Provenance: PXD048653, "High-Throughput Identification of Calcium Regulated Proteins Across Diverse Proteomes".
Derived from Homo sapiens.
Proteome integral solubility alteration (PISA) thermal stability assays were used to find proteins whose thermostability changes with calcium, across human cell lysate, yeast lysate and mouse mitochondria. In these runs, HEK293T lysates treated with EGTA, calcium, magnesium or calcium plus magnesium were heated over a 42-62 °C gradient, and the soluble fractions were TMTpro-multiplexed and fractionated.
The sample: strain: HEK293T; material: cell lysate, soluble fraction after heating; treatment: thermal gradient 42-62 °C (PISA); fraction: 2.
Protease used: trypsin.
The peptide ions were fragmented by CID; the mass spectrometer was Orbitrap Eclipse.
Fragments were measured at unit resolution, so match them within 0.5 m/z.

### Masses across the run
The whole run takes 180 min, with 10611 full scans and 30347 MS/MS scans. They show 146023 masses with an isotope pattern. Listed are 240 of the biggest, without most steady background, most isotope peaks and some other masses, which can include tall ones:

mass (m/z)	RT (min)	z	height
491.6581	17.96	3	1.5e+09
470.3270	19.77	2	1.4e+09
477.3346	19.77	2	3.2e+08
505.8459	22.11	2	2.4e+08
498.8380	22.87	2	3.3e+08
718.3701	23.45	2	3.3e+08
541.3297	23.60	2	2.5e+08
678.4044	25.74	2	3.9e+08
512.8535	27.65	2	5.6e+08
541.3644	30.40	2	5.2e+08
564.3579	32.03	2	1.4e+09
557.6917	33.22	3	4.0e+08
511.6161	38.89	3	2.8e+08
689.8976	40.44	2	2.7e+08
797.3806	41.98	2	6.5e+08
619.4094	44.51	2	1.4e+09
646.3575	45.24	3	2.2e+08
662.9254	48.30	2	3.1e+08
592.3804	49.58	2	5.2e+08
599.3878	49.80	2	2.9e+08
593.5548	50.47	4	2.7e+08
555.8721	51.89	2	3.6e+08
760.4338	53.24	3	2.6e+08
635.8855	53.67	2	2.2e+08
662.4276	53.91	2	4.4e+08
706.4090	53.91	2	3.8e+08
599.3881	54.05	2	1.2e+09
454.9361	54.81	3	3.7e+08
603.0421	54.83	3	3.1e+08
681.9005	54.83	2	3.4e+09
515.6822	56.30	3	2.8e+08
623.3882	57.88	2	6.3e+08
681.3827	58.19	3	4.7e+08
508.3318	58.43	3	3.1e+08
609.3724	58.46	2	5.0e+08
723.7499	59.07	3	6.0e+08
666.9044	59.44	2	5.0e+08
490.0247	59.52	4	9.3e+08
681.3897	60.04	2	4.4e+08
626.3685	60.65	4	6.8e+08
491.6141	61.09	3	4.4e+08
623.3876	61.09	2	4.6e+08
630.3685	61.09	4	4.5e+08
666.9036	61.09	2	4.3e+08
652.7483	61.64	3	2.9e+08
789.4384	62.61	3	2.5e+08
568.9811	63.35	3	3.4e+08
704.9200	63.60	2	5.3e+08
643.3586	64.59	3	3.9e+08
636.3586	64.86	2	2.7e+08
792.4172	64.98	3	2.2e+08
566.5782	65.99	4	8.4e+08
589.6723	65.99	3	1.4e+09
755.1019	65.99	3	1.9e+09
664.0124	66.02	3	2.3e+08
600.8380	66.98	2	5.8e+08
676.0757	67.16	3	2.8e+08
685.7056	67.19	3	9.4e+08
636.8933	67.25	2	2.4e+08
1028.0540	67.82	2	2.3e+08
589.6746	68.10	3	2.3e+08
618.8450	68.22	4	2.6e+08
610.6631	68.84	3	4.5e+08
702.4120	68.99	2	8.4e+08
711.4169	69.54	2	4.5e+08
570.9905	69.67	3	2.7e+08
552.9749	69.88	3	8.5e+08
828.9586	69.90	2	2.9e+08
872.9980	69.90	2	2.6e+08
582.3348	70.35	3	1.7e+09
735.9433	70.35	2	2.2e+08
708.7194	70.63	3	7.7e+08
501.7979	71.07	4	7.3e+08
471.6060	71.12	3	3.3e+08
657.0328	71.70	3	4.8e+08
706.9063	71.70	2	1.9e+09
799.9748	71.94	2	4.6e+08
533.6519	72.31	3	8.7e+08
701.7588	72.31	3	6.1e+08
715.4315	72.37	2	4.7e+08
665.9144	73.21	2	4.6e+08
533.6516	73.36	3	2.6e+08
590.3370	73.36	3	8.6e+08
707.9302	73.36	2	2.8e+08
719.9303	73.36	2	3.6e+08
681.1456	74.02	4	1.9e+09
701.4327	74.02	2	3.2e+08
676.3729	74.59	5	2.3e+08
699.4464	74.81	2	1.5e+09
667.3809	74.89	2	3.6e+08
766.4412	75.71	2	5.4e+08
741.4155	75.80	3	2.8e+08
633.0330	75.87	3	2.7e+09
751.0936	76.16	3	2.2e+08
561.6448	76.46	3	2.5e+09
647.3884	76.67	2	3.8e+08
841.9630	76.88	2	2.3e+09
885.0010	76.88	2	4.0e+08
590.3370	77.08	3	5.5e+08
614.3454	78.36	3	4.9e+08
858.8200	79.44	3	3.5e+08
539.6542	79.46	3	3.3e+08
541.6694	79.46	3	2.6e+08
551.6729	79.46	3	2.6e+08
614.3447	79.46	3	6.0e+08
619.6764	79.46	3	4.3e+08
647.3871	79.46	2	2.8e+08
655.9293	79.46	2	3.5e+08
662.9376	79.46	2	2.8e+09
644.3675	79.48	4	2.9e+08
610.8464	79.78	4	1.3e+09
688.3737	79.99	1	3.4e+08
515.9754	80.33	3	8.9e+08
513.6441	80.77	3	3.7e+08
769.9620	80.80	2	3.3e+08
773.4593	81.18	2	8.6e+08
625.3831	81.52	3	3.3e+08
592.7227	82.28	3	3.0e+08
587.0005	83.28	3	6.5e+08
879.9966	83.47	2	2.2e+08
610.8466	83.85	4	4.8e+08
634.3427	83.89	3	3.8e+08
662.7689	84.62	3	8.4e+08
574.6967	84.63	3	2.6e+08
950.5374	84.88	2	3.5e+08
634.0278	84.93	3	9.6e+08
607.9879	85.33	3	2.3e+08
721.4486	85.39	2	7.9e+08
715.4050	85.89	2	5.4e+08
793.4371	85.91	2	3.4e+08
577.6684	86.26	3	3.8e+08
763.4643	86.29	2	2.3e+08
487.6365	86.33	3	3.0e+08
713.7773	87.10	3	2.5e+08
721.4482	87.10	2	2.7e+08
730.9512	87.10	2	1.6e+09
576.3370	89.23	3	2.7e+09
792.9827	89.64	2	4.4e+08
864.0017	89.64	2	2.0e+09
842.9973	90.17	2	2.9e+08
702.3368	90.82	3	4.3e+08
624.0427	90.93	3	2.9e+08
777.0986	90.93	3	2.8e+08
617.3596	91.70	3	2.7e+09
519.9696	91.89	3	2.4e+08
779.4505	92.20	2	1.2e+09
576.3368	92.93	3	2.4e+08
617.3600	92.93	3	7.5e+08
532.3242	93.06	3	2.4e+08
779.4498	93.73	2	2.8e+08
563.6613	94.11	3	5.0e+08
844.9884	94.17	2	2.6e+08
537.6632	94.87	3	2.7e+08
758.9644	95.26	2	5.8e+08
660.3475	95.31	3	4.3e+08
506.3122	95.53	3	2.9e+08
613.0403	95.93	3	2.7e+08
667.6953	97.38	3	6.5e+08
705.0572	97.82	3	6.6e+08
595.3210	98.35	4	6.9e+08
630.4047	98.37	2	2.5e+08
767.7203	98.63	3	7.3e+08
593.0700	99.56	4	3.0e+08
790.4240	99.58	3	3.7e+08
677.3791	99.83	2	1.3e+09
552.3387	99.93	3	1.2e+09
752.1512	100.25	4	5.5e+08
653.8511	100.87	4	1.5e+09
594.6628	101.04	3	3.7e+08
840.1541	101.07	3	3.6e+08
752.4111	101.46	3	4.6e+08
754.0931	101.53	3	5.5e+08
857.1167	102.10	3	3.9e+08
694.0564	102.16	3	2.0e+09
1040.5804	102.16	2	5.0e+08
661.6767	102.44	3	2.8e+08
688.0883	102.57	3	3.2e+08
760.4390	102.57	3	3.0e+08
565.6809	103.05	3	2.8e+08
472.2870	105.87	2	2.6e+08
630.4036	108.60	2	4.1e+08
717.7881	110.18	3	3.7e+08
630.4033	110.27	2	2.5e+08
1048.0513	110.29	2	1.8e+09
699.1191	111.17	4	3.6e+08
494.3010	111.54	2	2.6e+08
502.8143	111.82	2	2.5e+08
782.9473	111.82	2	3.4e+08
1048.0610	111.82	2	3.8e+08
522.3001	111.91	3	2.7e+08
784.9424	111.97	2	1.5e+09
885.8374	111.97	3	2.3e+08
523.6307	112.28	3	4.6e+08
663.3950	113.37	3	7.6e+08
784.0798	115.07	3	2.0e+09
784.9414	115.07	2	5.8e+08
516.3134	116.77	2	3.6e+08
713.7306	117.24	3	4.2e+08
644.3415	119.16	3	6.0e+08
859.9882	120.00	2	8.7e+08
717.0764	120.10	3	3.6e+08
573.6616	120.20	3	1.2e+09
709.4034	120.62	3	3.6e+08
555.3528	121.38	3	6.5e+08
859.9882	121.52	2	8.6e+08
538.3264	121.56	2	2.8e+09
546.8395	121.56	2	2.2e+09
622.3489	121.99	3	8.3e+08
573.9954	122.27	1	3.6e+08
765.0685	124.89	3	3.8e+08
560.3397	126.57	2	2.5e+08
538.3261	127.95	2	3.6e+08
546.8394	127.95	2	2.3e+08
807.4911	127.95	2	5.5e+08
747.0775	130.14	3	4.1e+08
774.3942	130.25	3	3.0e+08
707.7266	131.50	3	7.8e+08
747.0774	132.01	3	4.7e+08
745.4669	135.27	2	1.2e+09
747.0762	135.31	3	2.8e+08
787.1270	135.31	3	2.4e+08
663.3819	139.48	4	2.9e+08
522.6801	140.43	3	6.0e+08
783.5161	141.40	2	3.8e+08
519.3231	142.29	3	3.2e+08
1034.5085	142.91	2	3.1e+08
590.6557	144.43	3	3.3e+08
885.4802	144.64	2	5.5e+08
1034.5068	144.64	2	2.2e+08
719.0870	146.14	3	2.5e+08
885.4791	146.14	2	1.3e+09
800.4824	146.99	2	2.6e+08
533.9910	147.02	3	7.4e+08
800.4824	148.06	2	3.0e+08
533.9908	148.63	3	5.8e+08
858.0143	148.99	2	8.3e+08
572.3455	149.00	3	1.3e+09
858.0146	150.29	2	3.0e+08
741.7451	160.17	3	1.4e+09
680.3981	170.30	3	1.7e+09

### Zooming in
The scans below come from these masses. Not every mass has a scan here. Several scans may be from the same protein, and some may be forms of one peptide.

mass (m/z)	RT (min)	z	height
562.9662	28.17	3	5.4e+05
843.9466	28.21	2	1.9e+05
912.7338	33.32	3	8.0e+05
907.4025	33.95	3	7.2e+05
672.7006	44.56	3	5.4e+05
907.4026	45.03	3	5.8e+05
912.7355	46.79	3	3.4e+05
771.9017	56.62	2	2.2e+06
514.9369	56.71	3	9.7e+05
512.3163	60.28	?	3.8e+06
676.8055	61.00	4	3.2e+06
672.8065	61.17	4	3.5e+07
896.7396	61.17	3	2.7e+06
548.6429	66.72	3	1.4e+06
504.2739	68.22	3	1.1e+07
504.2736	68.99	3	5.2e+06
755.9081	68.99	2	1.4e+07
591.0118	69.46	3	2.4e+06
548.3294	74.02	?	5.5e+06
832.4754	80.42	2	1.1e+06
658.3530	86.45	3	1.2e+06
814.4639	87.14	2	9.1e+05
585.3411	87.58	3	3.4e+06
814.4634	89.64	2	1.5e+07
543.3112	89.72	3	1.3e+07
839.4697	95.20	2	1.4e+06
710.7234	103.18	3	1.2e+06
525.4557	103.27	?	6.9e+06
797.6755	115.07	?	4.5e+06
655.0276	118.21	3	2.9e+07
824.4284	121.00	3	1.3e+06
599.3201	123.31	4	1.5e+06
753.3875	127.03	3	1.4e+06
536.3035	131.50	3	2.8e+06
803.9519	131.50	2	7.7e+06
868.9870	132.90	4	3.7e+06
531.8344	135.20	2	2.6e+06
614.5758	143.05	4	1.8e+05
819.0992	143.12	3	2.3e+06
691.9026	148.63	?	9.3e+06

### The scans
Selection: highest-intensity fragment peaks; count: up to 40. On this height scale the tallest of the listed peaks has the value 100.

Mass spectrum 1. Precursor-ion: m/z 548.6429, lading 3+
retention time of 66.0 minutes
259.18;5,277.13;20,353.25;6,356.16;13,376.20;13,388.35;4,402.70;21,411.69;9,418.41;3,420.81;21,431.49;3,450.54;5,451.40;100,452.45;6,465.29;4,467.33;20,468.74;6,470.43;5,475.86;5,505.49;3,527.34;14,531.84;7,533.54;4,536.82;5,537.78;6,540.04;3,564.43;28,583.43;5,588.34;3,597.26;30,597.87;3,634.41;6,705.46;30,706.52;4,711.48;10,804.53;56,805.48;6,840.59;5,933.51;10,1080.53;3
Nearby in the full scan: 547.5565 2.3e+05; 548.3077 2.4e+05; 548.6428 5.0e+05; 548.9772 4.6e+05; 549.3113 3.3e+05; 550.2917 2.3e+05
First choice: (+304.21)-AEEAVEM(+15.99)LK(+304.21), 0.99
Marked peaks:
mz,ion
451.40,y(1)
804.53,b(5)
597.26,b(8)^2+
705.46,b(4)
564.43,y(2)
402.70,b(5)^2+
420.81,y(4)^2+
467.33,b(6)^2+
376.20,b(1)
356.16,y(3)^2+
711.48,y(3)
933.51,b(6)
411.69,y(4)-H2O^2+
531.84,b(7)-H2O^2+
353.25,b(4)^2+
805.48,b(5) isotope
452.45,y(1) isotope
634.41,b(3)
840.59,y(4)
470.43,y(5)^2+
706.52,b(4) isotope
588.34,b(8)-H2O^2+
1080.53,b(7)
505.49,b(2)

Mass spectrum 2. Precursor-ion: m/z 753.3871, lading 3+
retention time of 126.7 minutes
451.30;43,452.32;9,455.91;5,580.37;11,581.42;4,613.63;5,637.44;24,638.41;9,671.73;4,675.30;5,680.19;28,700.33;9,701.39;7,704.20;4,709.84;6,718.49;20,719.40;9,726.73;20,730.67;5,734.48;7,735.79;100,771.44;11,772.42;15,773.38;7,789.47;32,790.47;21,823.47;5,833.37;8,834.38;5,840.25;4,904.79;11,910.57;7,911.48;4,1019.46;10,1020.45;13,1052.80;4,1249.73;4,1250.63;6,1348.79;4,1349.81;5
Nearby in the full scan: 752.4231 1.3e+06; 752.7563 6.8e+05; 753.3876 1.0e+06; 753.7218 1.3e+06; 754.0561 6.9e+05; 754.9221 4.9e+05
First choice: EIFTNLAPFSEVSADGEK(+304.21), 0.99
Marked peaks:
mz,ion
735.79,y(11)^2+
451.30,y(1)
789.47,b(7)
637.44,y(3)
790.47,b(7) isotope
718.49,b(6) or b(13)^2+
772.42,b(7)-NH3
580.37,y(2)
904.79,b(17)^2+
452.32,y(1) isotope
700.33,b(6)-H2O
638.41,y(3) isotope
773.38,b(7)-NH3 isotope
910.57,y(6)
734.48,y(4)-H2O
455.91,y(6)^2+
613.63,y(9)^2+
823.47,y(5)
1348.79,b(12)
581.42,y(2) isotope
1249.73,b(11)
911.48,y(6) isotope

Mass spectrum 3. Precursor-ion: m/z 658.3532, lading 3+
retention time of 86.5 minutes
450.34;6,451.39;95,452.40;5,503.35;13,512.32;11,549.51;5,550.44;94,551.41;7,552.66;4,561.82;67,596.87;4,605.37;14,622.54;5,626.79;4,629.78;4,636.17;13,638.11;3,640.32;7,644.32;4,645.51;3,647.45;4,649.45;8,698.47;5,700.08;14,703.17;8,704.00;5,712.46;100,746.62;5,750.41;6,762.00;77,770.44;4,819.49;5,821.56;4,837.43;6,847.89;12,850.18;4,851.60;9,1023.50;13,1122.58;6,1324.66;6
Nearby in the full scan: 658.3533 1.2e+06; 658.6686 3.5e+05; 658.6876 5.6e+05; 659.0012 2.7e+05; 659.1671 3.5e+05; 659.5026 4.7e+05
First choice: (+304.21)-DSDQSWVSDVVK(+304.21), 0.99
Marked peaks:
mz,ion
712.46,b(10)^2+
451.39,y(1)
550.44,y(2)
762.00,b(11)^2+
561.82,b(7)^2+
605.37,b(8)^2+
503.35,b(6)-H2O^2+
1023.50,b(6)
512.32,b(6)^2+
851.60,y(5)
649.45,y(3)
551.41,y(2) isotope
837.43,b(5)
750.41,b(4)
1324.66,b(9)
1122.58,b(7)
819.49,b(5)-H2O
452.40,y(1) isotope

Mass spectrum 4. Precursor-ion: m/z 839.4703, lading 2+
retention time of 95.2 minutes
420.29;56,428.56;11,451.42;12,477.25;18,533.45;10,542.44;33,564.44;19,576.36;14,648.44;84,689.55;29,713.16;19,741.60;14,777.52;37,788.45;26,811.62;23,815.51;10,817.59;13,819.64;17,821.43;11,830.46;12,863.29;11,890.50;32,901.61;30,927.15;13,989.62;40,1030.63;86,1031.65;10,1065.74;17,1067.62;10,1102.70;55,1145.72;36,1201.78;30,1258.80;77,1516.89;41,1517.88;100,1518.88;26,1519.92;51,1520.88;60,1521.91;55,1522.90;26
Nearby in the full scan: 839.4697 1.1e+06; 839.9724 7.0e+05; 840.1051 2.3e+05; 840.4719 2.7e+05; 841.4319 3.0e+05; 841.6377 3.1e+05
First choice: (+304.21)-DIDEIVLVGGSTR, 0.99
Marked peaks:
mz,ion
1030.63,y(10)
648.44,b(3)
1258.80,y(12)
420.29,y(4) or b(1)
1102.70,b(7)
989.62,b(6)
777.52,b(4)
1145.72,y(11)
890.50,b(5)
1201.78,b(8)
901.61,y(9)
689.55,y(7)
788.45,y(8)
564.44,y(11)-H2O^2+
477.25,y(5)
576.36,y(6)
830.46,parent-H2O^2+
451.42,y(9)^2+
533.45,b(2)
1031.65,y(10) isotope

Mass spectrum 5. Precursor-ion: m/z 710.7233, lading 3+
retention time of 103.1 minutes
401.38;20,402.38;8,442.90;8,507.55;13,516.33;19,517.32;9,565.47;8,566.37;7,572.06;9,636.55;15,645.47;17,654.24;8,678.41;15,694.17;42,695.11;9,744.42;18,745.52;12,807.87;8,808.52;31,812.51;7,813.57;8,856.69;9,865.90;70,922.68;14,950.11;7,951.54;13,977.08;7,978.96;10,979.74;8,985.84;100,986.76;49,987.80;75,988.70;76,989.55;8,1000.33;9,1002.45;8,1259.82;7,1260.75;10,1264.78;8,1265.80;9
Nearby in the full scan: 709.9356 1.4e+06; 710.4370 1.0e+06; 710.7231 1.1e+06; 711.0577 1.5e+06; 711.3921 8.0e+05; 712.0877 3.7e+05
First choice: (+304.21)-K(+304.21)FEEEDLDDILR, 0.99
Marked peaks:
mz,ion
985.84,a(3)
988.70,y(8)
865.90,b(9)^2+
694.17,b(6)^2+
401.38,y(3)
516.33,y(4)
744.42,y(6)
636.55,b(5)^2+
507.55,b(3)^2+
978.96,b(11)^2+
856.69,a(2) or b(9)-H2O^2+
572.06,b(4)^2+
989.55,y(8) isotope
807.87,b(8)^2+
442.90,b(2)^2+
402.38,y(3) isotope

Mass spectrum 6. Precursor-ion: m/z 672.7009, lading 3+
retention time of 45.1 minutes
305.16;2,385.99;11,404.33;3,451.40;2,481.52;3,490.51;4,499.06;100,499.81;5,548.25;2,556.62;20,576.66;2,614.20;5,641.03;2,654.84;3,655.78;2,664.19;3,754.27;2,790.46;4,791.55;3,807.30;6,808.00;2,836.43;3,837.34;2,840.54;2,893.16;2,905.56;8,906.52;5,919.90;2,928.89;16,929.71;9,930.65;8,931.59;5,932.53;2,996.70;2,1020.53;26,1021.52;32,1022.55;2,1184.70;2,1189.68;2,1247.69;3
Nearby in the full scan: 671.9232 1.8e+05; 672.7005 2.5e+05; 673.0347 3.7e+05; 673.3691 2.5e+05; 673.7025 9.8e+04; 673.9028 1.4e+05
First choice: (+304.21)-VGTIDDDPEYRK(+304.21), 0.98
Marked peaks:
mz,ion
499.06,y(5)^2+
1020.53,b(7)
556.62,y(6)^2+
385.99,y(3)^2+
905.56,b(6)
807.30,y(11)^2+
906.52,b(6) isotope
790.46,b(5)
404.33,b(1)
451.40,y(1)
996.70,y(5)

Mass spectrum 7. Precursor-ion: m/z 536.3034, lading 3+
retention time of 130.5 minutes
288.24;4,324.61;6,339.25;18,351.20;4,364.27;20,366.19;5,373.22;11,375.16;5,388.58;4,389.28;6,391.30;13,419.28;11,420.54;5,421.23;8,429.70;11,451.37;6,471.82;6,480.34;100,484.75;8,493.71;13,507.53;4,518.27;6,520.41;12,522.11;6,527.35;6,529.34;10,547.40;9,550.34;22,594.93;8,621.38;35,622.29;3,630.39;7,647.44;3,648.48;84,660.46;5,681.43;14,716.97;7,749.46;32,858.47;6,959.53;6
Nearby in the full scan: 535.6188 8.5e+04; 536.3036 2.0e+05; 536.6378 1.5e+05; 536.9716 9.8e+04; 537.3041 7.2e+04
First choice: (+304.21)-ELTPLQAMMLR, 0.99
Marked peaks:
mz,ion
480.34,y(8)^2+
648.48,b(3)
621.38,y(5)
749.46,y(6)
550.34,y(4)
493.71,b(6)^2+
520.41,b(7)-H2O^2+
429.70,b(5)^2+
419.28,y(3)
373.22,b(4)^2+
529.34,b(2)-H2O or b(7)^2+
547.40,b(2)
594.93,b(8)^2+
716.97,b(10)^2+
630.39,b(3)-H2O
959.53,y(8)
858.47,b(5)
375.16,y(6)^2+
660.46,b(9)^2+
288.24,y(2)
622.29,y(5) isotope

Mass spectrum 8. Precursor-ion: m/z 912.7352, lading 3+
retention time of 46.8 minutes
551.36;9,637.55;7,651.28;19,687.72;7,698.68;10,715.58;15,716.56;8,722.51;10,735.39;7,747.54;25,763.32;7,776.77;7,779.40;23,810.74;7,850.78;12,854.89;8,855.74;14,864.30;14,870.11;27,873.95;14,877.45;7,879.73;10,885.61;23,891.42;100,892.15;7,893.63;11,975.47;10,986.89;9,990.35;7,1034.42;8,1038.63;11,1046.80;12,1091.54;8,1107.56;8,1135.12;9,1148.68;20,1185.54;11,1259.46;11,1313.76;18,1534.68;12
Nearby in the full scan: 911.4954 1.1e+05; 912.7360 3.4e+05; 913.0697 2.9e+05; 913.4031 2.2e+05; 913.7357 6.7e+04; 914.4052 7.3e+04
First choice: (+304.21)-M(+15.99)QAQMQM(+31.99)QMQGGDGDGGALGHHV, 0.15; alternatively (+304.21)-M(+15.99)QAQMQMQM(+31.99)QGGDGDGGALGHHV, 0.15
These differ only in where the modification sits.
Marked peaks for the leading candidate:
mz,ion
747.54,y(8)
779.40,b(4)
1148.68,y(13)
651.28,b(3)
873.95,b(22)^3+
1038.63,b(6)
893.63,b(5)-NH3
1091.54,y(12)
1034.42,y(11) or y(20)-H2O^2+

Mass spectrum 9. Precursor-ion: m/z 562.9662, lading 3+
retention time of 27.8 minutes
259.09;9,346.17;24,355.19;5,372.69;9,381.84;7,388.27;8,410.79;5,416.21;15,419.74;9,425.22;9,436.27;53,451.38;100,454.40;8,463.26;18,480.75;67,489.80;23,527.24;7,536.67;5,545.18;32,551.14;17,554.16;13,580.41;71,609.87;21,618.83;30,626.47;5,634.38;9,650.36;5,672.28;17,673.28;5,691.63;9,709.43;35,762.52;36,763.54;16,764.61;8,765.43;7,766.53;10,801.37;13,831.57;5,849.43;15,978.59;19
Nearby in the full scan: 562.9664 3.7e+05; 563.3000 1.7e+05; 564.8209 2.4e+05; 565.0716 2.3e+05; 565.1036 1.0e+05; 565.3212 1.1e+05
First choice: (+304.21)-MPTQSEEEK(+304.21), 0.99
Marked peaks:
mz,ion
451.38,y(1)
580.41,y(2)
480.75,b(6)-H2O^2+
436.27,b(1)
762.52,b(4)
709.43,y(3)
545.18,b(7)-H2O^2+
618.83,b(8)^2+
489.80,b(6)^2+
609.87,b(8)-H2O^2+
978.59,b(6)
463.26,y(5)^2+
763.54,b(4) isotope
416.21,b(5)-H2O^2+
849.43,b(5)
554.16,b(7)^2+
372.69,b(4)-H2O^2+
634.38,b(3)
425.22,b(5)^2+
419.74,y(4)^2+
454.40,y(5)-H2O^2+
527.24,y(6)^2+
381.84,b(4)^2+
831.57,b(5)-H2O
355.19,y(3)^2+
410.79,y(4)-H2O^2+
626.47,y(8)^2+

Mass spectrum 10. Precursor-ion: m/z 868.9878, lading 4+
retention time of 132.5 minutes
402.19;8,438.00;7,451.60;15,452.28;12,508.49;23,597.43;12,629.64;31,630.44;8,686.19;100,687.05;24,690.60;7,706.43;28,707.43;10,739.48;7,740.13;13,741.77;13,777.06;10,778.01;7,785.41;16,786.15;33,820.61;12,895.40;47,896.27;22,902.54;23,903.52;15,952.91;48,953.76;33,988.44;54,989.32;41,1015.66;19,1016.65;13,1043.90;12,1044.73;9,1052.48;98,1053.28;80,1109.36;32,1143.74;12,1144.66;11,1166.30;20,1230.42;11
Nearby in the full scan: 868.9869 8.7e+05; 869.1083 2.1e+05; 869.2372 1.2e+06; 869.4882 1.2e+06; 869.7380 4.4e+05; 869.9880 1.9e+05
First choice: (+304.21)-ASENPVLQNIQADPTIVC(+57.02)TSFK(+304.21)K(+304.21), 0.90
Marked peaks:
mz,ion
686.19,b(10)^2+
1052.48,y(13)^2+
988.44,y(12)^2+
952.91,y(11)^2+
895.40,y(10)^2+
629.64,b(9)^2+ or y(11)-H2O^3+
706.43,b(4)
508.49,b(7)^2+
902.54,b(6)
1015.66,b(7)
785.41,b(12)^2+ or b(5)-H2O
903.52,b(6) isotope
451.60,y(1)
1016.65,b(7) isotope
1143.74,b(8)
707.43,b(4) isotope

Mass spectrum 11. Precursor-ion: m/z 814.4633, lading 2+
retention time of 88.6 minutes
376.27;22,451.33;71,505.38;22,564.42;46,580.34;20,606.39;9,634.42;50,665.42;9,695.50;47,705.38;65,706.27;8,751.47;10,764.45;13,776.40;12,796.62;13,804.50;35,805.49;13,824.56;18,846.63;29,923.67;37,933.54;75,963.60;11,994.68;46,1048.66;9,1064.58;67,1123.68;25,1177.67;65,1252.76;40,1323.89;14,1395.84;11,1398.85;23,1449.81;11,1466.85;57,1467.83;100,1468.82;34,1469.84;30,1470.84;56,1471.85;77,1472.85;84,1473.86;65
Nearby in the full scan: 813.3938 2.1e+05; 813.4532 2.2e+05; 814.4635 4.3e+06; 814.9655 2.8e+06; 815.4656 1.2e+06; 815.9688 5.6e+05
Compared with scan 1, this peptide measures about 15.99 Da lighter. The peaks in common include scan 1's b(1), b(2), b(3), b(4), b(5), b(6), y(1) and y(2). Moved by the same mass: that scan's b(7) to 1064.58, y(3) to 695.50, y(4) to 824.56.
First choice: (+304.21)-AEEAVEMLK(+304.21), 0.99
Marked peaks:
mz,ion
933.54,b(6)
451.33,y(1)
1064.58,b(7)
705.38,b(4)
1177.67,b(8)
634.42,b(3)
695.50,y(3)
994.68,y(6)
564.42,y(2)
1252.76,y(8)
923.67,y(5)
804.50,b(5)
1123.68,y(7)
376.27,b(1)
505.38,b(2)
824.56,y(4)
606.39,a(3)
706.27,b(4) isotope

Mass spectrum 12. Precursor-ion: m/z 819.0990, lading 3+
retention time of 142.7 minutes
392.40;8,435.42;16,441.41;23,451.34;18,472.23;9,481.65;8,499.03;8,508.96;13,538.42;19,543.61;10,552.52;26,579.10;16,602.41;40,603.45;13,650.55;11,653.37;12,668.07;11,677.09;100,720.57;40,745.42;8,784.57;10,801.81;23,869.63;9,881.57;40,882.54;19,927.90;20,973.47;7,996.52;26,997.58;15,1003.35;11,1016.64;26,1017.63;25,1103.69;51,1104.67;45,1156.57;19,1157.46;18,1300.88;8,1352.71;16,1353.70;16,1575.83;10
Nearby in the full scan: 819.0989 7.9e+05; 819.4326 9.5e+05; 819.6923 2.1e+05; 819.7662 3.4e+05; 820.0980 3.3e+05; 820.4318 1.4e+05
First choice: (+304.21)-SPLPLGFSPVC(+57.02)DPMDSK(+304.21), 0.99
Marked peaks:
mz,ion
677.09,y(9)^2+
1103.69,b(8)
1104.67,b(8) isotope
602.41,b(3)
720.57,y(10)^2+
881.57,y(5)
552.52,b(8)^2+
1016.64,b(7)
996.52,y(6)
441.41,y(5)^2+
927.90,y(14)^2+
882.54,y(5) isotope
538.42,y(2)
1156.57,y(7)
451.34,y(1)
579.10,y(7)^2+
435.42,b(6)^2+
1352.71,y(9)
1353.70,y(9) isotope
997.58,y(6) isotope
508.96,b(7)^2+
603.45,b(3) isotope
653.37,y(3)
1003.35,b(16)^2+
668.07,y(9)-H2O^2+
650.55,b(10)^2+
784.57,y(4) or a(5)
543.61,b(8)-H2O^2+
869.63,b(6)
392.40,b(1)
499.03,y(6)^2+

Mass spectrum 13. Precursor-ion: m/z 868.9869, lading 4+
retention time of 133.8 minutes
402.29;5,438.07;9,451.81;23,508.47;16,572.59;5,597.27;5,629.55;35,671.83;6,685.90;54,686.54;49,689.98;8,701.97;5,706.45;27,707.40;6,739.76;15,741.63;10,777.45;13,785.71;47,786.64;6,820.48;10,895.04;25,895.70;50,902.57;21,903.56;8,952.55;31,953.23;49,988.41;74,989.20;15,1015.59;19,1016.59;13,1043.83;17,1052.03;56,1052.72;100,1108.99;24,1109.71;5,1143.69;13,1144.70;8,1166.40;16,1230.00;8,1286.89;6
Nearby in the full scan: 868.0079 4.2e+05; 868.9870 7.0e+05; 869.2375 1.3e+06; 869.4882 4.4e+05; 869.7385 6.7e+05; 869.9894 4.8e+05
Same precursor as scan 10. Recurring here: that scan's b(7), b(7)^2+, b(8), b(10)^2+, y(10)^2+, y(11)^2+, y(12)^2+ and y(13)^2+.
First choice: (+304.21)-ASENPVLQNIQADPTIVC(+57.02)TSFK(+304.21)K(+304.21), 0.99
Marked peaks:
mz,ion
988.41,y(12)^2+
1052.03,y(13)^2+
685.90,b(10)^2+
785.71,b(12)^2+
629.55,b(9)^2+ or y(11)-H2O^3+
952.55,y(11)^2+
706.45,b(4)
895.04,y(10)^2+
1108.99,y(14)^2+
451.81,b(6)^2+
902.57,b(6)
1015.59,b(7)
508.47,b(7)^2+
739.76,y(14)^3+ or y(7)^2+
1143.69,b(8)
1016.59,b(7) isotope
820.48,y(16)^3+
903.56,b(6) isotope
1144.70,b(8) isotope
1230.00,y(16)^2+
689.98,y(6)^2+
707.40,b(4) isotope
572.59,b(8)^2+
402.29,b(5)^2+
701.97,y(13)^3+

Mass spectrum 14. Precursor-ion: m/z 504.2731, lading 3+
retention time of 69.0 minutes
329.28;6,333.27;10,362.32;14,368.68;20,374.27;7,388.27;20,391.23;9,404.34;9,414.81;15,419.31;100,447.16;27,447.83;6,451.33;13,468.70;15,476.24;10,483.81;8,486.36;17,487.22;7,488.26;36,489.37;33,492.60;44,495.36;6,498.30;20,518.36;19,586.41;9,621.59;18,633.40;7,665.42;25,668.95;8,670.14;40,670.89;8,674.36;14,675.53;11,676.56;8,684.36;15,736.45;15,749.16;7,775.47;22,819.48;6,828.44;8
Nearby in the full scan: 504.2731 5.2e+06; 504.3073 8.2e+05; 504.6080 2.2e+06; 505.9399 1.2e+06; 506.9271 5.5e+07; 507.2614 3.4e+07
First choice: (+304.21)-VNFATWNQAR, 0.99
Marked peaks:
mz,ion
419.31,b(5)^2+
488.26,y(4)
665.42,b(3)
775.47,y(6)
498.30,parent-H2O^3+
388.27,y(6)^2+
518.36,b(2)
736.45,b(4)
674.36,y(5)
404.34,b(1)
668.95,b(9)^2+
828.44,y(7)-H2O
374.27,y(3)
633.40,b(8)^2+
819.48,b(5)-H2O

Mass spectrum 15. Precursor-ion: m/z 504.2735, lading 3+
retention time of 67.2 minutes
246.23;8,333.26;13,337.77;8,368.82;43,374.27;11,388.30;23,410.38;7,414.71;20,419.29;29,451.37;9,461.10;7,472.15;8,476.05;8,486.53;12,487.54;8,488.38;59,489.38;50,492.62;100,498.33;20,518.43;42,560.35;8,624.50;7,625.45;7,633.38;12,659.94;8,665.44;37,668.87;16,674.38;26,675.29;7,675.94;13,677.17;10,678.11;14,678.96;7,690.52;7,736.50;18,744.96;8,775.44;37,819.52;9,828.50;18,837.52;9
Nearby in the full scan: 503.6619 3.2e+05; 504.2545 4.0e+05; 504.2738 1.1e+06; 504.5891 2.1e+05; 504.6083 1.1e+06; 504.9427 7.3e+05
The same precursor as scan 14, but 2 min earlier. Recurring here: that scan's b(5)^2+, b(8)^2+, b(9)^2+, y(3), y(4), y(5), y(6) and y(6)^2+.
First choice: (+304.21)-VNFATWNQAR, 0.99
Marked peaks:
mz,ion
488.38,y(4)
368.82,b(4)^2+
518.43,b(2)
775.44,y(6)
665.44,b(3)
419.29,b(5)^2+
674.38,y(5)
388.30,y(6)^2+
414.71,y(7)-H2O^2+
498.33,parent-H2O^3+
828.50,y(7)-H2O
736.50,b(4)
668.87,b(9)^2+
333.26,b(3)^2+
633.38,b(8)^2+
374.27,y(3)
837.52,b(5)
819.52,b(5)-H2O
560.35,b(7)-H2O^2+
246.23,y(2)
337.77,y(5)^2+
659.94,b(9)-H2O^2+
410.38,b(5)-H2O^2+
624.50,b(8)-H2O^2+
675.29,y(5) isotope

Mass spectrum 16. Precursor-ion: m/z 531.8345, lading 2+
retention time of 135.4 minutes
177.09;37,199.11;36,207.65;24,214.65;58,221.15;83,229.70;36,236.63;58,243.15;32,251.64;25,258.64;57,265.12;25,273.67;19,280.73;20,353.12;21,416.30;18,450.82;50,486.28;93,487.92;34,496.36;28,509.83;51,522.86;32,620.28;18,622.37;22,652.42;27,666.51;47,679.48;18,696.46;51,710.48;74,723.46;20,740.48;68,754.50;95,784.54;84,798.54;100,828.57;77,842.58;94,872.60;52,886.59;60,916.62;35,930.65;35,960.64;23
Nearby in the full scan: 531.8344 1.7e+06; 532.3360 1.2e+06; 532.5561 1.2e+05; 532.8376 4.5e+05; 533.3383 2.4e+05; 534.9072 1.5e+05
First choice: unidentified

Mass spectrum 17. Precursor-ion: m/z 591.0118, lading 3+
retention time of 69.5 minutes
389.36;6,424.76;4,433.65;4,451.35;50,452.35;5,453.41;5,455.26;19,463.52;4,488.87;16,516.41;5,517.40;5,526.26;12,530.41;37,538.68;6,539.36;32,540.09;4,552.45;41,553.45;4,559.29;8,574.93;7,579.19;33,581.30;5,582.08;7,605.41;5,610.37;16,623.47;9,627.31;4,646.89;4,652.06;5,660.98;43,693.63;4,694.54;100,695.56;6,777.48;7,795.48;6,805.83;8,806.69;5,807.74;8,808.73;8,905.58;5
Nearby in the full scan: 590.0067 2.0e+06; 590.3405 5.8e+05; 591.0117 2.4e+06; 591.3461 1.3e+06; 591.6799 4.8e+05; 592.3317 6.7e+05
First choice: (+304.21)-YLIPNAGDATK(+304.21), 0.99
Marked peaks:
mz,ion
694.54,b(3)
451.35,y(1)
660.98,b(10)^2+
552.45,y(2)
539.36,y(8)^2+
488.87,b(6)^2+
610.37,b(9)^2+
623.47,y(3)
777.48,y(5)-H2O
574.93,b(8)^2+
795.48,y(5)
695.56,b(3) isotope
517.40,b(7)^2+
581.30,b(2)
605.41,y(3)-H2O
453.41,b(5)^2+
905.58,b(5)
452.35,y(1) isotope

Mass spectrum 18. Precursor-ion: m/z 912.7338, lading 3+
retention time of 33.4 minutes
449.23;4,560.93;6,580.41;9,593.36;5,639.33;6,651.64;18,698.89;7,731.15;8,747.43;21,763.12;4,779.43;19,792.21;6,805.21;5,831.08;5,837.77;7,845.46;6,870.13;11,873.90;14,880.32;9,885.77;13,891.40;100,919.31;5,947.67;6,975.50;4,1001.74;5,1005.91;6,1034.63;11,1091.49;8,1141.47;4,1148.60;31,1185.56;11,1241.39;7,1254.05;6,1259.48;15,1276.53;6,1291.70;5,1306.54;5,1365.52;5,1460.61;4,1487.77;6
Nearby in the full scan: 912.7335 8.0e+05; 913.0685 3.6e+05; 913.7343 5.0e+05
First choice: (+304.21)-M(+15.99)QAQM(+31.99)QMQMQGGDGDGGALGHHV, 0.25; alternatively (+304.21)-MQAQM(+31.99)QMQM(+15.99)QGGDGDGGALGHHV, 0.05
These differ only in where the modification sits.
Marked peaks for the leading candidate:
mz,ion
1148.60,y(13)
747.43,y(8)
779.43,b(4)
873.90,b(22)^3+
1034.63,y(11) or y(20)-H2O^2+
580.41,b(2)
1091.49,y(12)
1276.53,y(14)
1460.61,b(9)
449.23,y(4)

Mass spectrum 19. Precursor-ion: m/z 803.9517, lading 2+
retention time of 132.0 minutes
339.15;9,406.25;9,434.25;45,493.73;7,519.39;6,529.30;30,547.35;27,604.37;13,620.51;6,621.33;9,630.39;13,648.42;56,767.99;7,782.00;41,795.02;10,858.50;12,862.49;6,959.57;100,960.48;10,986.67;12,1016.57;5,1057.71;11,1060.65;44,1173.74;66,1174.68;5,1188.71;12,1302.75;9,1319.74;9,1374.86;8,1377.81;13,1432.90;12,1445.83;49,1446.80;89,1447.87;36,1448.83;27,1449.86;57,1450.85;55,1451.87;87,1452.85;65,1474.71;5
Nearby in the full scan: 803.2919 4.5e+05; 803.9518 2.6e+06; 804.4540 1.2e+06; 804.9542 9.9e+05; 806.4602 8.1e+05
The same neutral mass as scan 7, in a different charge state, but 2 min later. Shared peaks include that scan's b(2), b(3), b(5), y(5) and y(8).
First choice: (+304.21)-ELTPLQAMMLR, 0.99
Marked peaks:
mz,ion
959.57,y(8)
1173.74,y(10)
648.42,b(3)
434.25,b(1)
1060.65,y(9)
529.30,b(2)-H2O
547.35,b(2)
604.37,y(5)-NH3
630.39,b(3)-H2O
1188.71,b(8)
986.67,b(6)
1432.90,b(10)
858.50,b(5)
1057.71,b(7)
960.48,y(8) isotope
795.02,parent-H2O^2+
1319.74,b(9)
621.33,y(5)
1302.75,b(9)-NH3
406.25,a(1)
620.51,a(3)
519.39,a(2)
862.49,y(7)
1174.68,y(10) isotope

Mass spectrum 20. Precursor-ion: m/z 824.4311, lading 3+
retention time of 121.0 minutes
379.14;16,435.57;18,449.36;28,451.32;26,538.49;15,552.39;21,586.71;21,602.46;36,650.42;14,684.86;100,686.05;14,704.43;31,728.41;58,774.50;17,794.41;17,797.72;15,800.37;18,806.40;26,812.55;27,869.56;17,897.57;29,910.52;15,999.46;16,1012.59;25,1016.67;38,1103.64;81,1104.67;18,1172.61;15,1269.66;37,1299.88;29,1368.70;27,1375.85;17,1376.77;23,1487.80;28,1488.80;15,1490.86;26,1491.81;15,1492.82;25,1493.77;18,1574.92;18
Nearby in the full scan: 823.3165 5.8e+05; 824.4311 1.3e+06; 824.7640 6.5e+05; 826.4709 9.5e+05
Relative to scan 12, the neutral mass is about 16.00 Da heavier. The peaks in common include that scan's b(6), b(6)^2+, b(7), b(8), b(8)^2+, b(10)^2+, y(1) and y(2). Moved by the same mass, divided by the ion's charge: that scan's y(5) to 897.57, y(5)^2+ to 449.36, y(6) to 1012.59, y(7) to 1172.61, y(9) to 1368.70.
First choice: (+304.21)-SPLPLGFSPVC(+57.02)DPM(+15.99)DSK(+304.21), 0.99
Marked peaks:
mz,ion
684.86,y(9)^2+
1103.64,b(8)
728.41,y(10)^2+
1016.67,b(7)
602.46,b(3)
1299.88,b(10)
897.57,y(5)
449.36,y(5)^2+
812.55,b(5)
1368.70,y(9)
451.32,y(1)
1012.59,y(6)
552.39,b(8)^2+
800.37,y(4)
435.57,b(6)^2+
1574.92,b(12)
1104.67,b(8) isotope
869.56,b(6)
1172.61,y(7)
538.49,y(2)
650.42,b(10)^2+

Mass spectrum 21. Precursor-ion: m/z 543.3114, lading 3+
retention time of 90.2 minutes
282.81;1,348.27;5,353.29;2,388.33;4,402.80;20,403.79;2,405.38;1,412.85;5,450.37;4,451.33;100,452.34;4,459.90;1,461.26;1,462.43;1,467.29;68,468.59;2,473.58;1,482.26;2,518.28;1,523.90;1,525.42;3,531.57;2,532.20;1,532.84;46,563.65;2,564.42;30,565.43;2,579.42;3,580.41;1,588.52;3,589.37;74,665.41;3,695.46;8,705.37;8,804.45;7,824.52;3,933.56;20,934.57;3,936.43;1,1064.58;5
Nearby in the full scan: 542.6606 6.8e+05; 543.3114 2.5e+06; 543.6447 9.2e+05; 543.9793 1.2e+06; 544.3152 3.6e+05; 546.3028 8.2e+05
The same neutral mass as scan 11, in a different charge state, but 2 min later. The peaks in common include scan 11's b(4), b(5), b(6), b(7), y(1), y(2), y(3) and y(4).
First choice: (+304.21)-AEEAVEMLK(+304.21), 0.99
Marked peaks:
mz,ion
451.33,y(1)
589.37,b(8)^2+
467.29,b(6)^2+
532.84,b(7)^2+
564.42,y(2)
402.80,b(5)^2+
933.56,b(6)
705.37,b(4)
695.46,y(3)
804.45,b(5)
1064.58,b(7)
412.85,y(4)^2+
452.34,y(1) isotope
824.52,y(4)
934.57,b(6) isotope
353.29,b(4)^2+
565.43,y(2) isotope

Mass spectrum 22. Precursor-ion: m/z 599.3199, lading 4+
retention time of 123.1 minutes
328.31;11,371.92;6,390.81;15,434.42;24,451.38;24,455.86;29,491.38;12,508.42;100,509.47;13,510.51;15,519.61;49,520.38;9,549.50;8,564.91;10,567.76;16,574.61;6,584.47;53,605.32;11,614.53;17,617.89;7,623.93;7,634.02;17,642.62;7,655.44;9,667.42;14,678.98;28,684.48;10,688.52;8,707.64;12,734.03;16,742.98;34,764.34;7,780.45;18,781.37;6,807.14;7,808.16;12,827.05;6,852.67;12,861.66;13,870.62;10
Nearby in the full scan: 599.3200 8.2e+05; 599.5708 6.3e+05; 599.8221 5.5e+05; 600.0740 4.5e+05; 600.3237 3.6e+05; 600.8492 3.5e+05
First choice: (+304.21)-GFSAISC(+57.02)TVEGAPASFGK(+304.21), 0.99
Marked peaks:
mz,ion
508.42,y(2)
584.47,y(9)^2+
742.98,b(12)^2+
455.86,y(6)^2+
678.98,b(10)^2+
451.38,y(1)
434.42,b(6)^2+ or y(1)-NH3
780.45,b(5)
614.53,b(9)^2+
634.02,y(10)^2+
734.03,b(12)-H2O^2+
667.42,b(4)
509.47,y(2) isotope
861.66,b(15)-H2O^2+
707.64,b(11)^2+
808.16,y(13)^2+
328.31,y(3)^2+
870.62,b(15)^2+
684.48,y(11)^2+
655.44,y(3)
764.34,y(12)^2+
827.05,b(14)^2+
781.37,b(5) isotope
371.92,y(4)^2+

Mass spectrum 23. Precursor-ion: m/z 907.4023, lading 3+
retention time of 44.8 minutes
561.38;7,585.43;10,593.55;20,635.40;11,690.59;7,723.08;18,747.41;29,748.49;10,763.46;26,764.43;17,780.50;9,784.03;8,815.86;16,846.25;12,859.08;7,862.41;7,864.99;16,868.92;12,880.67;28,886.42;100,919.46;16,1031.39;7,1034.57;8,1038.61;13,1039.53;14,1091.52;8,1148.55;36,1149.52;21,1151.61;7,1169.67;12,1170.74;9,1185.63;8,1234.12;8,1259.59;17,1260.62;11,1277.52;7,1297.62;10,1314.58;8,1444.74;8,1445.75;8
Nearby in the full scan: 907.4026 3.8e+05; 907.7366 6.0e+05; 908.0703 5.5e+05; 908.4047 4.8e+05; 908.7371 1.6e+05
First choice: (+304.21)-MQAQM(+15.99)QMQM(+15.99)QGGDGDGGALGHHV, 0.55; alternatively (+304.21)-MQAQM(+15.99)QM(+15.99)QMQGGDGDGGALGHHV, 0.30; alternatively (+304.21)-MQAQMQM(+15.99)QM(+15.99)QGGDGDGGALGHHV, 0.10
These differ only in where the modification sits.
Marked peaks for the leading candidate:
mz,ion
1148.55,y(13)
747.41,y(8)
763.46,b(4)
1149.52,y(13) isotope
723.08,b(9)^2+
1259.59,y(14)-NH3
815.86,b(11)^2+
919.46,y(10)
1038.61,b(6)
1169.67,b(7)
1260.62,y(14)-NH3 isotope
635.40,b(3)
748.49,y(8) isotope
1297.62,b(8)
585.43,b(7)^2+
1170.74,b(7) isotope
1091.52,y(12)
1445.75,b(9) isotope
1034.57,y(11)
1444.74,b(9)
1151.61,b(7)-H2O
862.41,y(9)

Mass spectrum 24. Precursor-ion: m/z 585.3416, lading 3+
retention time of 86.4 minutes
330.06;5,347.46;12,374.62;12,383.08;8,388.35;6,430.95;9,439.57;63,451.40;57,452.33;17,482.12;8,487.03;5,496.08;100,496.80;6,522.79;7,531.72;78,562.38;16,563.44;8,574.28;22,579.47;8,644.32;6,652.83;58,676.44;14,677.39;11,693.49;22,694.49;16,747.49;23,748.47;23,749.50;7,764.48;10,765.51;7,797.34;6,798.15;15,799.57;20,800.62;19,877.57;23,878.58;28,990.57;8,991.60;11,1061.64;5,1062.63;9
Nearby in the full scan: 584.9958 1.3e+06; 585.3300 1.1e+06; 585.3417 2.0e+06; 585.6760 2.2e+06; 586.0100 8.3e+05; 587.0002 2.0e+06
First choice: (+304.21)-AMLQEIANQK(+304.21), 0.99
Marked peaks:
mz,ion
496.08,b(6)^2+
531.72,b(7)^2+
439.57,y(5)^2+ or b(5)^2+
652.83,b(9)^2+
451.40,y(1)
877.57,y(5) or b(5)
748.47,b(4)
747.49,y(4)-NH3
693.49,y(3)
452.33,y(1) isotope
562.38,y(2)-NH3
676.44,y(3)-NH3
347.46,y(3)^2+
764.48,y(4)
990.57,b(6)
563.44,y(2)-NH3 isotope
383.08,y(4)^2+
579.47,y(2)
749.50,b(4) isotope
487.03,b(6)-H2O^2+
1061.64,b(7)

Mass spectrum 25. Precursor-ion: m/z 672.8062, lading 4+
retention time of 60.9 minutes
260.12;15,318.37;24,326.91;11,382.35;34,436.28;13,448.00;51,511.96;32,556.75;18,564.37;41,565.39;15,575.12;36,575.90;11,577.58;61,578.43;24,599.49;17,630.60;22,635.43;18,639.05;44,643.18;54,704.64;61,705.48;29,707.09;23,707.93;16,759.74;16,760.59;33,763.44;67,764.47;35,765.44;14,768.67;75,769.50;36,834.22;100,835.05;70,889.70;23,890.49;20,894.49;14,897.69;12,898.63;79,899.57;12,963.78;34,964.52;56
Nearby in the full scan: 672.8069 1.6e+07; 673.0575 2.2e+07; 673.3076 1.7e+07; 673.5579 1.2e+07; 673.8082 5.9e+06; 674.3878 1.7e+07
First choice: (+304.21)-MQAQMQMQMQGGDGDGGALGHHV, 0.90
Marked peaks:
mz,ion
834.22,y(17)^2+
768.67,y(16)^2+
763.44,b(4)
704.64,y(15)^2+
639.05,y(14)^2+
564.37,b(2)
575.12,y(13)^2+
764.47,b(4) isotope
963.78,y(19)^2+
318.37,b(3)^2+
635.43,b(3)
565.39,b(2) isotope
894.49,b(5)
436.28,b(1)
897.69,y(18)^2+

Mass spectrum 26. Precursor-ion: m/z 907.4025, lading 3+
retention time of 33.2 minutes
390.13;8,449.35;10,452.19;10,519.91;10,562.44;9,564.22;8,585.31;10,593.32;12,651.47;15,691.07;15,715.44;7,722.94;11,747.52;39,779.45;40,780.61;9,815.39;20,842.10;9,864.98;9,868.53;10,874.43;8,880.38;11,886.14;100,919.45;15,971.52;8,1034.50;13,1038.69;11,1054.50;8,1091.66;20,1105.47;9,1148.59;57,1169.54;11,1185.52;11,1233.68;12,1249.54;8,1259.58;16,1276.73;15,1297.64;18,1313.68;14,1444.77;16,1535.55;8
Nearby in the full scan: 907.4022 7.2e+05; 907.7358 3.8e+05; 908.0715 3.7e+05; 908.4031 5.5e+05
First choice: (+304.21)-M(+15.99)QAQMQM(+15.99)QMQGGDGDGGALGHHV, 0.55; alternatively (+304.21)-M(+15.99)QAQM(+15.99)QMQMQGGDGDGGALGHHV, 0.25; alternatively (+304.21)-M(+15.99)QAQMQMQM(+15.99)QGGDGDGGALGHHV, 0.15
These differ only in where the modification sits.
Marked peaks for the leading candidate:
mz,ion
1148.59,y(13)
779.45,b(4)
747.52,y(8)
815.39,b(11)^2+
1091.66,y(12)
1259.58,y(14)-NH3
1444.77,b(9)
691.07,y(20)^3+
651.47,b(3)
919.45,y(10)
1276.73,y(14)
1313.68,b(8)
1034.50,y(11)
1233.68,b(21)^2+
593.32,b(7)^2+
1038.69,b(6)
1185.52,b(7)
722.94,b(9)^2+
868.53,b(22)^3+
452.19,b(1)
519.91,b(6)^2+
449.35,y(4)
780.61,b(4) isotope
562.44,y(5)
842.10,y(17)^2+
971.52,y(19)^2+
1535.55,y(16)

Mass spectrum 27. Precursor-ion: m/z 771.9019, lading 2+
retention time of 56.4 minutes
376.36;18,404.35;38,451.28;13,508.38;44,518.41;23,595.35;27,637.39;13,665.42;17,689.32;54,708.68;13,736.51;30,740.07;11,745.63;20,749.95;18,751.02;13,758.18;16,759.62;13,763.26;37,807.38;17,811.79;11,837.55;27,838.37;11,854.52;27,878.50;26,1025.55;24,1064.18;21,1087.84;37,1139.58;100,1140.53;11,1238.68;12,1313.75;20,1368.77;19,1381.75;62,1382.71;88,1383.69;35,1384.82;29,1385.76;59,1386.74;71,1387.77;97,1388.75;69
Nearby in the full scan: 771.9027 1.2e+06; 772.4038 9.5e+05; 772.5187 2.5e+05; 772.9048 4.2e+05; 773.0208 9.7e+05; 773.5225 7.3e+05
Relative to scan 15, the neutral mass is about 31.99 Da heavier. Recurring here: that scan's b(2), b(3), b(4) and b(5). Shifted by that mass: that scan's y(6) to 807.38.
First choice: (+304.21)-VNFATW(+31.99)NQAR, 0.85
Marked peaks:
mz,ion
1139.58,y(9)
689.32,y(5)-NH3
404.35,b(1)
763.26,parent-H2O^2+
736.51,b(4)
837.55,b(5)
878.50,y(7)
1025.55,y(8)
518.41,b(2)
1368.77,b(9)
376.36,a(1)
807.38,y(6)
665.42,b(3)
637.39,a(3)
1140.53,y(9) isotope
838.37,b(5) isotope

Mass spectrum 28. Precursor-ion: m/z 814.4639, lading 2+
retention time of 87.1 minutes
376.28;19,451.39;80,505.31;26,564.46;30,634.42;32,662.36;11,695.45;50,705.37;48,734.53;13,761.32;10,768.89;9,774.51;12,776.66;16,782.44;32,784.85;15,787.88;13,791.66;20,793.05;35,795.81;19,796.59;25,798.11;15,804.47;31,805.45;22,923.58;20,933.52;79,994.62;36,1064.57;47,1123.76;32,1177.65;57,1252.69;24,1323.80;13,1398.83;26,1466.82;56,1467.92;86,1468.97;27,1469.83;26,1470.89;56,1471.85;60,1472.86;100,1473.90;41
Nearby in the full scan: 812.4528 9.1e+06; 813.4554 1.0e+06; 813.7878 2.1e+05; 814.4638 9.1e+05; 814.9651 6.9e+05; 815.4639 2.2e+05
Same neutral mass as scan 21, at another charge, but 3 min earlier. The peaks in common include scan 21's b(4), b(5), b(6), b(7), y(1), y(2) and y(3).
First choice: (+304.21)-AEEAVEMLK(+304.21), 0.99
Marked peaks:
mz,ion
451.39,y(1)
933.52,b(6)
1177.65,b(8)
695.45,y(3)
705.37,b(4)
1064.57,b(7)
994.62,y(6)
1123.76,y(7)
634.42,b(3)
804.47,b(5)
564.46,y(2)
505.31,b(2)
1252.69,y(8)
923.58,y(5)
376.28,b(1)

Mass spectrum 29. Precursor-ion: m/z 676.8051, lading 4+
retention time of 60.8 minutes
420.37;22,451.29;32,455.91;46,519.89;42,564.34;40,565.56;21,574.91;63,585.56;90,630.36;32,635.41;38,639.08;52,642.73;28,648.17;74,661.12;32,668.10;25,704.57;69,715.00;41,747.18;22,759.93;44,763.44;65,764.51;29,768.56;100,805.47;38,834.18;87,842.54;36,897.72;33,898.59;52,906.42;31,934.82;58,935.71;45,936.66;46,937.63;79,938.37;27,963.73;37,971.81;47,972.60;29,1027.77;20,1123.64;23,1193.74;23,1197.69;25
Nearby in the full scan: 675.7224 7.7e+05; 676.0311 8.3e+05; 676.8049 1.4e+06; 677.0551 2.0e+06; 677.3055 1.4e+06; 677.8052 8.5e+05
Compared with scan 25, the neutral mass is about 16.00 Da heavier. Recurring here: that scan's b(3), b(4), y(13)^2+, y(14)^2+, y(15)^2+, y(16)^2+, y(17)^2+ and y(18)^2+. Moved by the same mass, divided by the ion's charge: scan 25's y(19)^2+ to 971.81.
First choice: (+304.21)-MQAQM(+15.99)QMQMQGGDGDGGALGHHV, 0.85
Marked peaks:
mz,ion
768.56,y(16)^2+
834.18,y(17)^2+
648.17,y(19)^3+
704.57,y(15)^2+
763.44,b(4)
574.91,y(13)^2+
639.08,y(14)^2+
971.81,y(19)^2+
564.34,b(2)
635.41,b(3)
897.72,y(18)^2+
764.51,b(4) isotope
420.37,y(14)-H2O^3+
747.18,y(8)
1027.77,b(17)-H2O^2+

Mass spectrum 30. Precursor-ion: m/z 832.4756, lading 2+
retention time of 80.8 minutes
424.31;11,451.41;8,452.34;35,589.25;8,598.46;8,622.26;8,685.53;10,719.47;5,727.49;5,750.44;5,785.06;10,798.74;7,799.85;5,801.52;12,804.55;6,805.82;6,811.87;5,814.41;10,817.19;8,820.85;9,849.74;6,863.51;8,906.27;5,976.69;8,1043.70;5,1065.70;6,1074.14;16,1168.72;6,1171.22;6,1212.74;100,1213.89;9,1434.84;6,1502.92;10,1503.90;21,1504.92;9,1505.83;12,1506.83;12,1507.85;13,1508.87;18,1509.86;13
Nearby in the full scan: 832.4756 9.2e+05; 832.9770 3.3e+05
First choice: (+304.21)-FPSNIIVTNGAAR, 0.90
Marked peaks:
mz,ion
1212.74,y(12)
452.34,b(1)
801.52,y(8)
424.31,a(1)
1213.89,y(12) isotope
589.25,y(6)
863.51,b(5)
976.69,b(6)
750.44,b(4)

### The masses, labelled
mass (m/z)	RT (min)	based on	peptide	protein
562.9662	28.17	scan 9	(+304.21)-MPTQSEEEK(+304.21)	MTA3
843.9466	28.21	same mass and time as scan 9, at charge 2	(+304.21)-MPTQSEEEK(+304.21)	MTA3
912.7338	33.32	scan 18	(+304.21)-M(+15.99)QAQM(+31.99)QMQMQGGDGDGGALGHHV (only a guess)	SEPTIN2, if the peptide is right
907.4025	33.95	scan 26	(+304.21)-M(+15.99)QAQMQM(+15.99)QMQGGDGDGGALGHHV (site uncertain)	SEPTIN2
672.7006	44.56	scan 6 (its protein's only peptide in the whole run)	(+304.21)-VGTIDDDPEYRK(+304.21)	UPF3B (rests on one peptide)
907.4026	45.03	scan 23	(+304.21)-MQAQM(+15.99)QMQM(+15.99)QGGDGDGGALGHHV (site uncertain)	SEPTIN2
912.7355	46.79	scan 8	(+304.21)-M(+15.99)QAQMQM(+31.99)QMQGGDGDGGALGHHV (only a guess)	SEPTIN2, if the peptide is right
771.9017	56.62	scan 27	(+304.21)-VNFATW(+31.99)NQAR	GTF2F1
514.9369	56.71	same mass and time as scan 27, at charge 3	(+304.21)-VNFATW(+31.99)NQAR	GTF2F1
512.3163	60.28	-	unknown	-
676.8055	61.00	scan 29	(+304.21)-MQAQM(+15.99)QMQMQGGDGDGGALGHHV	SEPTIN2
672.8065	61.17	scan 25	(+304.21)-MQAQMQMQMQGGDGDGGALGHHV	SEPTIN2
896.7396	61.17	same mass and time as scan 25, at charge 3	(+304.21)-MQAQMQMQMQGGDGDGGALGHHV	SEPTIN2
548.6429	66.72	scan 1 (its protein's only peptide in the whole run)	(+304.21)-AEEAVEM(+15.99)LK(+304.21)	ADAT2 (rests on one peptide)
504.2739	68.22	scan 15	(+304.21)-VNFATWNQAR	GTF2F1
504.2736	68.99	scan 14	(+304.21)-VNFATWNQAR	GTF2F1
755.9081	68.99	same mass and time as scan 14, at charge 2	(+304.21)-VNFATWNQAR	GTF2F1
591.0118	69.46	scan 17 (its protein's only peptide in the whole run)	(+304.21)-YLIPNAGDATK(+304.21)	TBC1D23 (rests on one peptide)
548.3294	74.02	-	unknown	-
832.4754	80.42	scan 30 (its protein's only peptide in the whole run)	(+304.21)-FPSNIIVTNGAAR	PROSER2 (rests on one peptide)
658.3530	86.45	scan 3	(+304.21)-DSDQSWVSDVVK(+304.21)	JMJD1C
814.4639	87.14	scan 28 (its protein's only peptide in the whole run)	(+304.21)-AEEAVEMLK(+304.21)	ADAT2 (rests on one peptide)
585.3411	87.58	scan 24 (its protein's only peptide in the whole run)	(+304.21)-AMLQEIANQK(+304.21)	SAP130 (rests on one peptide)
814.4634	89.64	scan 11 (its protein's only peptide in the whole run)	(+304.21)-AEEAVEMLK(+304.21)	ADAT2 (rests on one peptide)
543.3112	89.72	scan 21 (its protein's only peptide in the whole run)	(+304.21)-AEEAVEMLK(+304.21)	ADAT2 (rests on one peptide)
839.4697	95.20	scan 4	(+304.21)-DIDEIVLVGGSTR	HSPA5
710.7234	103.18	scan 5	(+304.21)-K(+304.21)FEEEDLDDILR	JMJD1C
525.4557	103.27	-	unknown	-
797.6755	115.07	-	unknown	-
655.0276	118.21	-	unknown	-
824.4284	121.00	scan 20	(+304.21)-SPLPLGFSPVC(+57.02)DPM(+15.99)DSK(+304.21)	MVB12A
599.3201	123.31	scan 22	(+304.21)-GFSAISC(+57.02)TVEGAPASFGK(+304.21)	MVB12A
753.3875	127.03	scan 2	EIFTNLAPFSEVSADGEK(+304.21)	DENND10 (or a close relative)
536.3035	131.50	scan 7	(+304.21)-ELTPLQAMMLR	WBP11
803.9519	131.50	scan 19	(+304.21)-ELTPLQAMMLR	WBP11
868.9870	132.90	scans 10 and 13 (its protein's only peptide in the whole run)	(+304.21)-ASENPVLQNIQADPTIVC(+57.02)TSFK(+304.21)K(+304.21)	PPWD1 (rests on one peptide)
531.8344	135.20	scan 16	unknown	-
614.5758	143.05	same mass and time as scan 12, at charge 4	(+304.21)-SPLPLGFSPVC(+57.02)DPMDSK(+304.21)	MVB12A
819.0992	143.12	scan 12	(+304.21)-SPLPLGFSPVC(+57.02)DPMDSK(+304.21)	MVB12A
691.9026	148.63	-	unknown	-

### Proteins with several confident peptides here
- Scans 3 and 5: 2 peptides of Probable JmjC domain-containing histone demethylation protein 2C (JMJD1C, Q15652). These scans cover residues 560-571 and 2366-2377 of its 2540 residues.
- Scans 12, 20 and 22: 2 peptides of Multivesicular body subunit 12A (MVB12A, Q96EY5). These scans cover residues 27-44 and 80-96 of its 273 residues.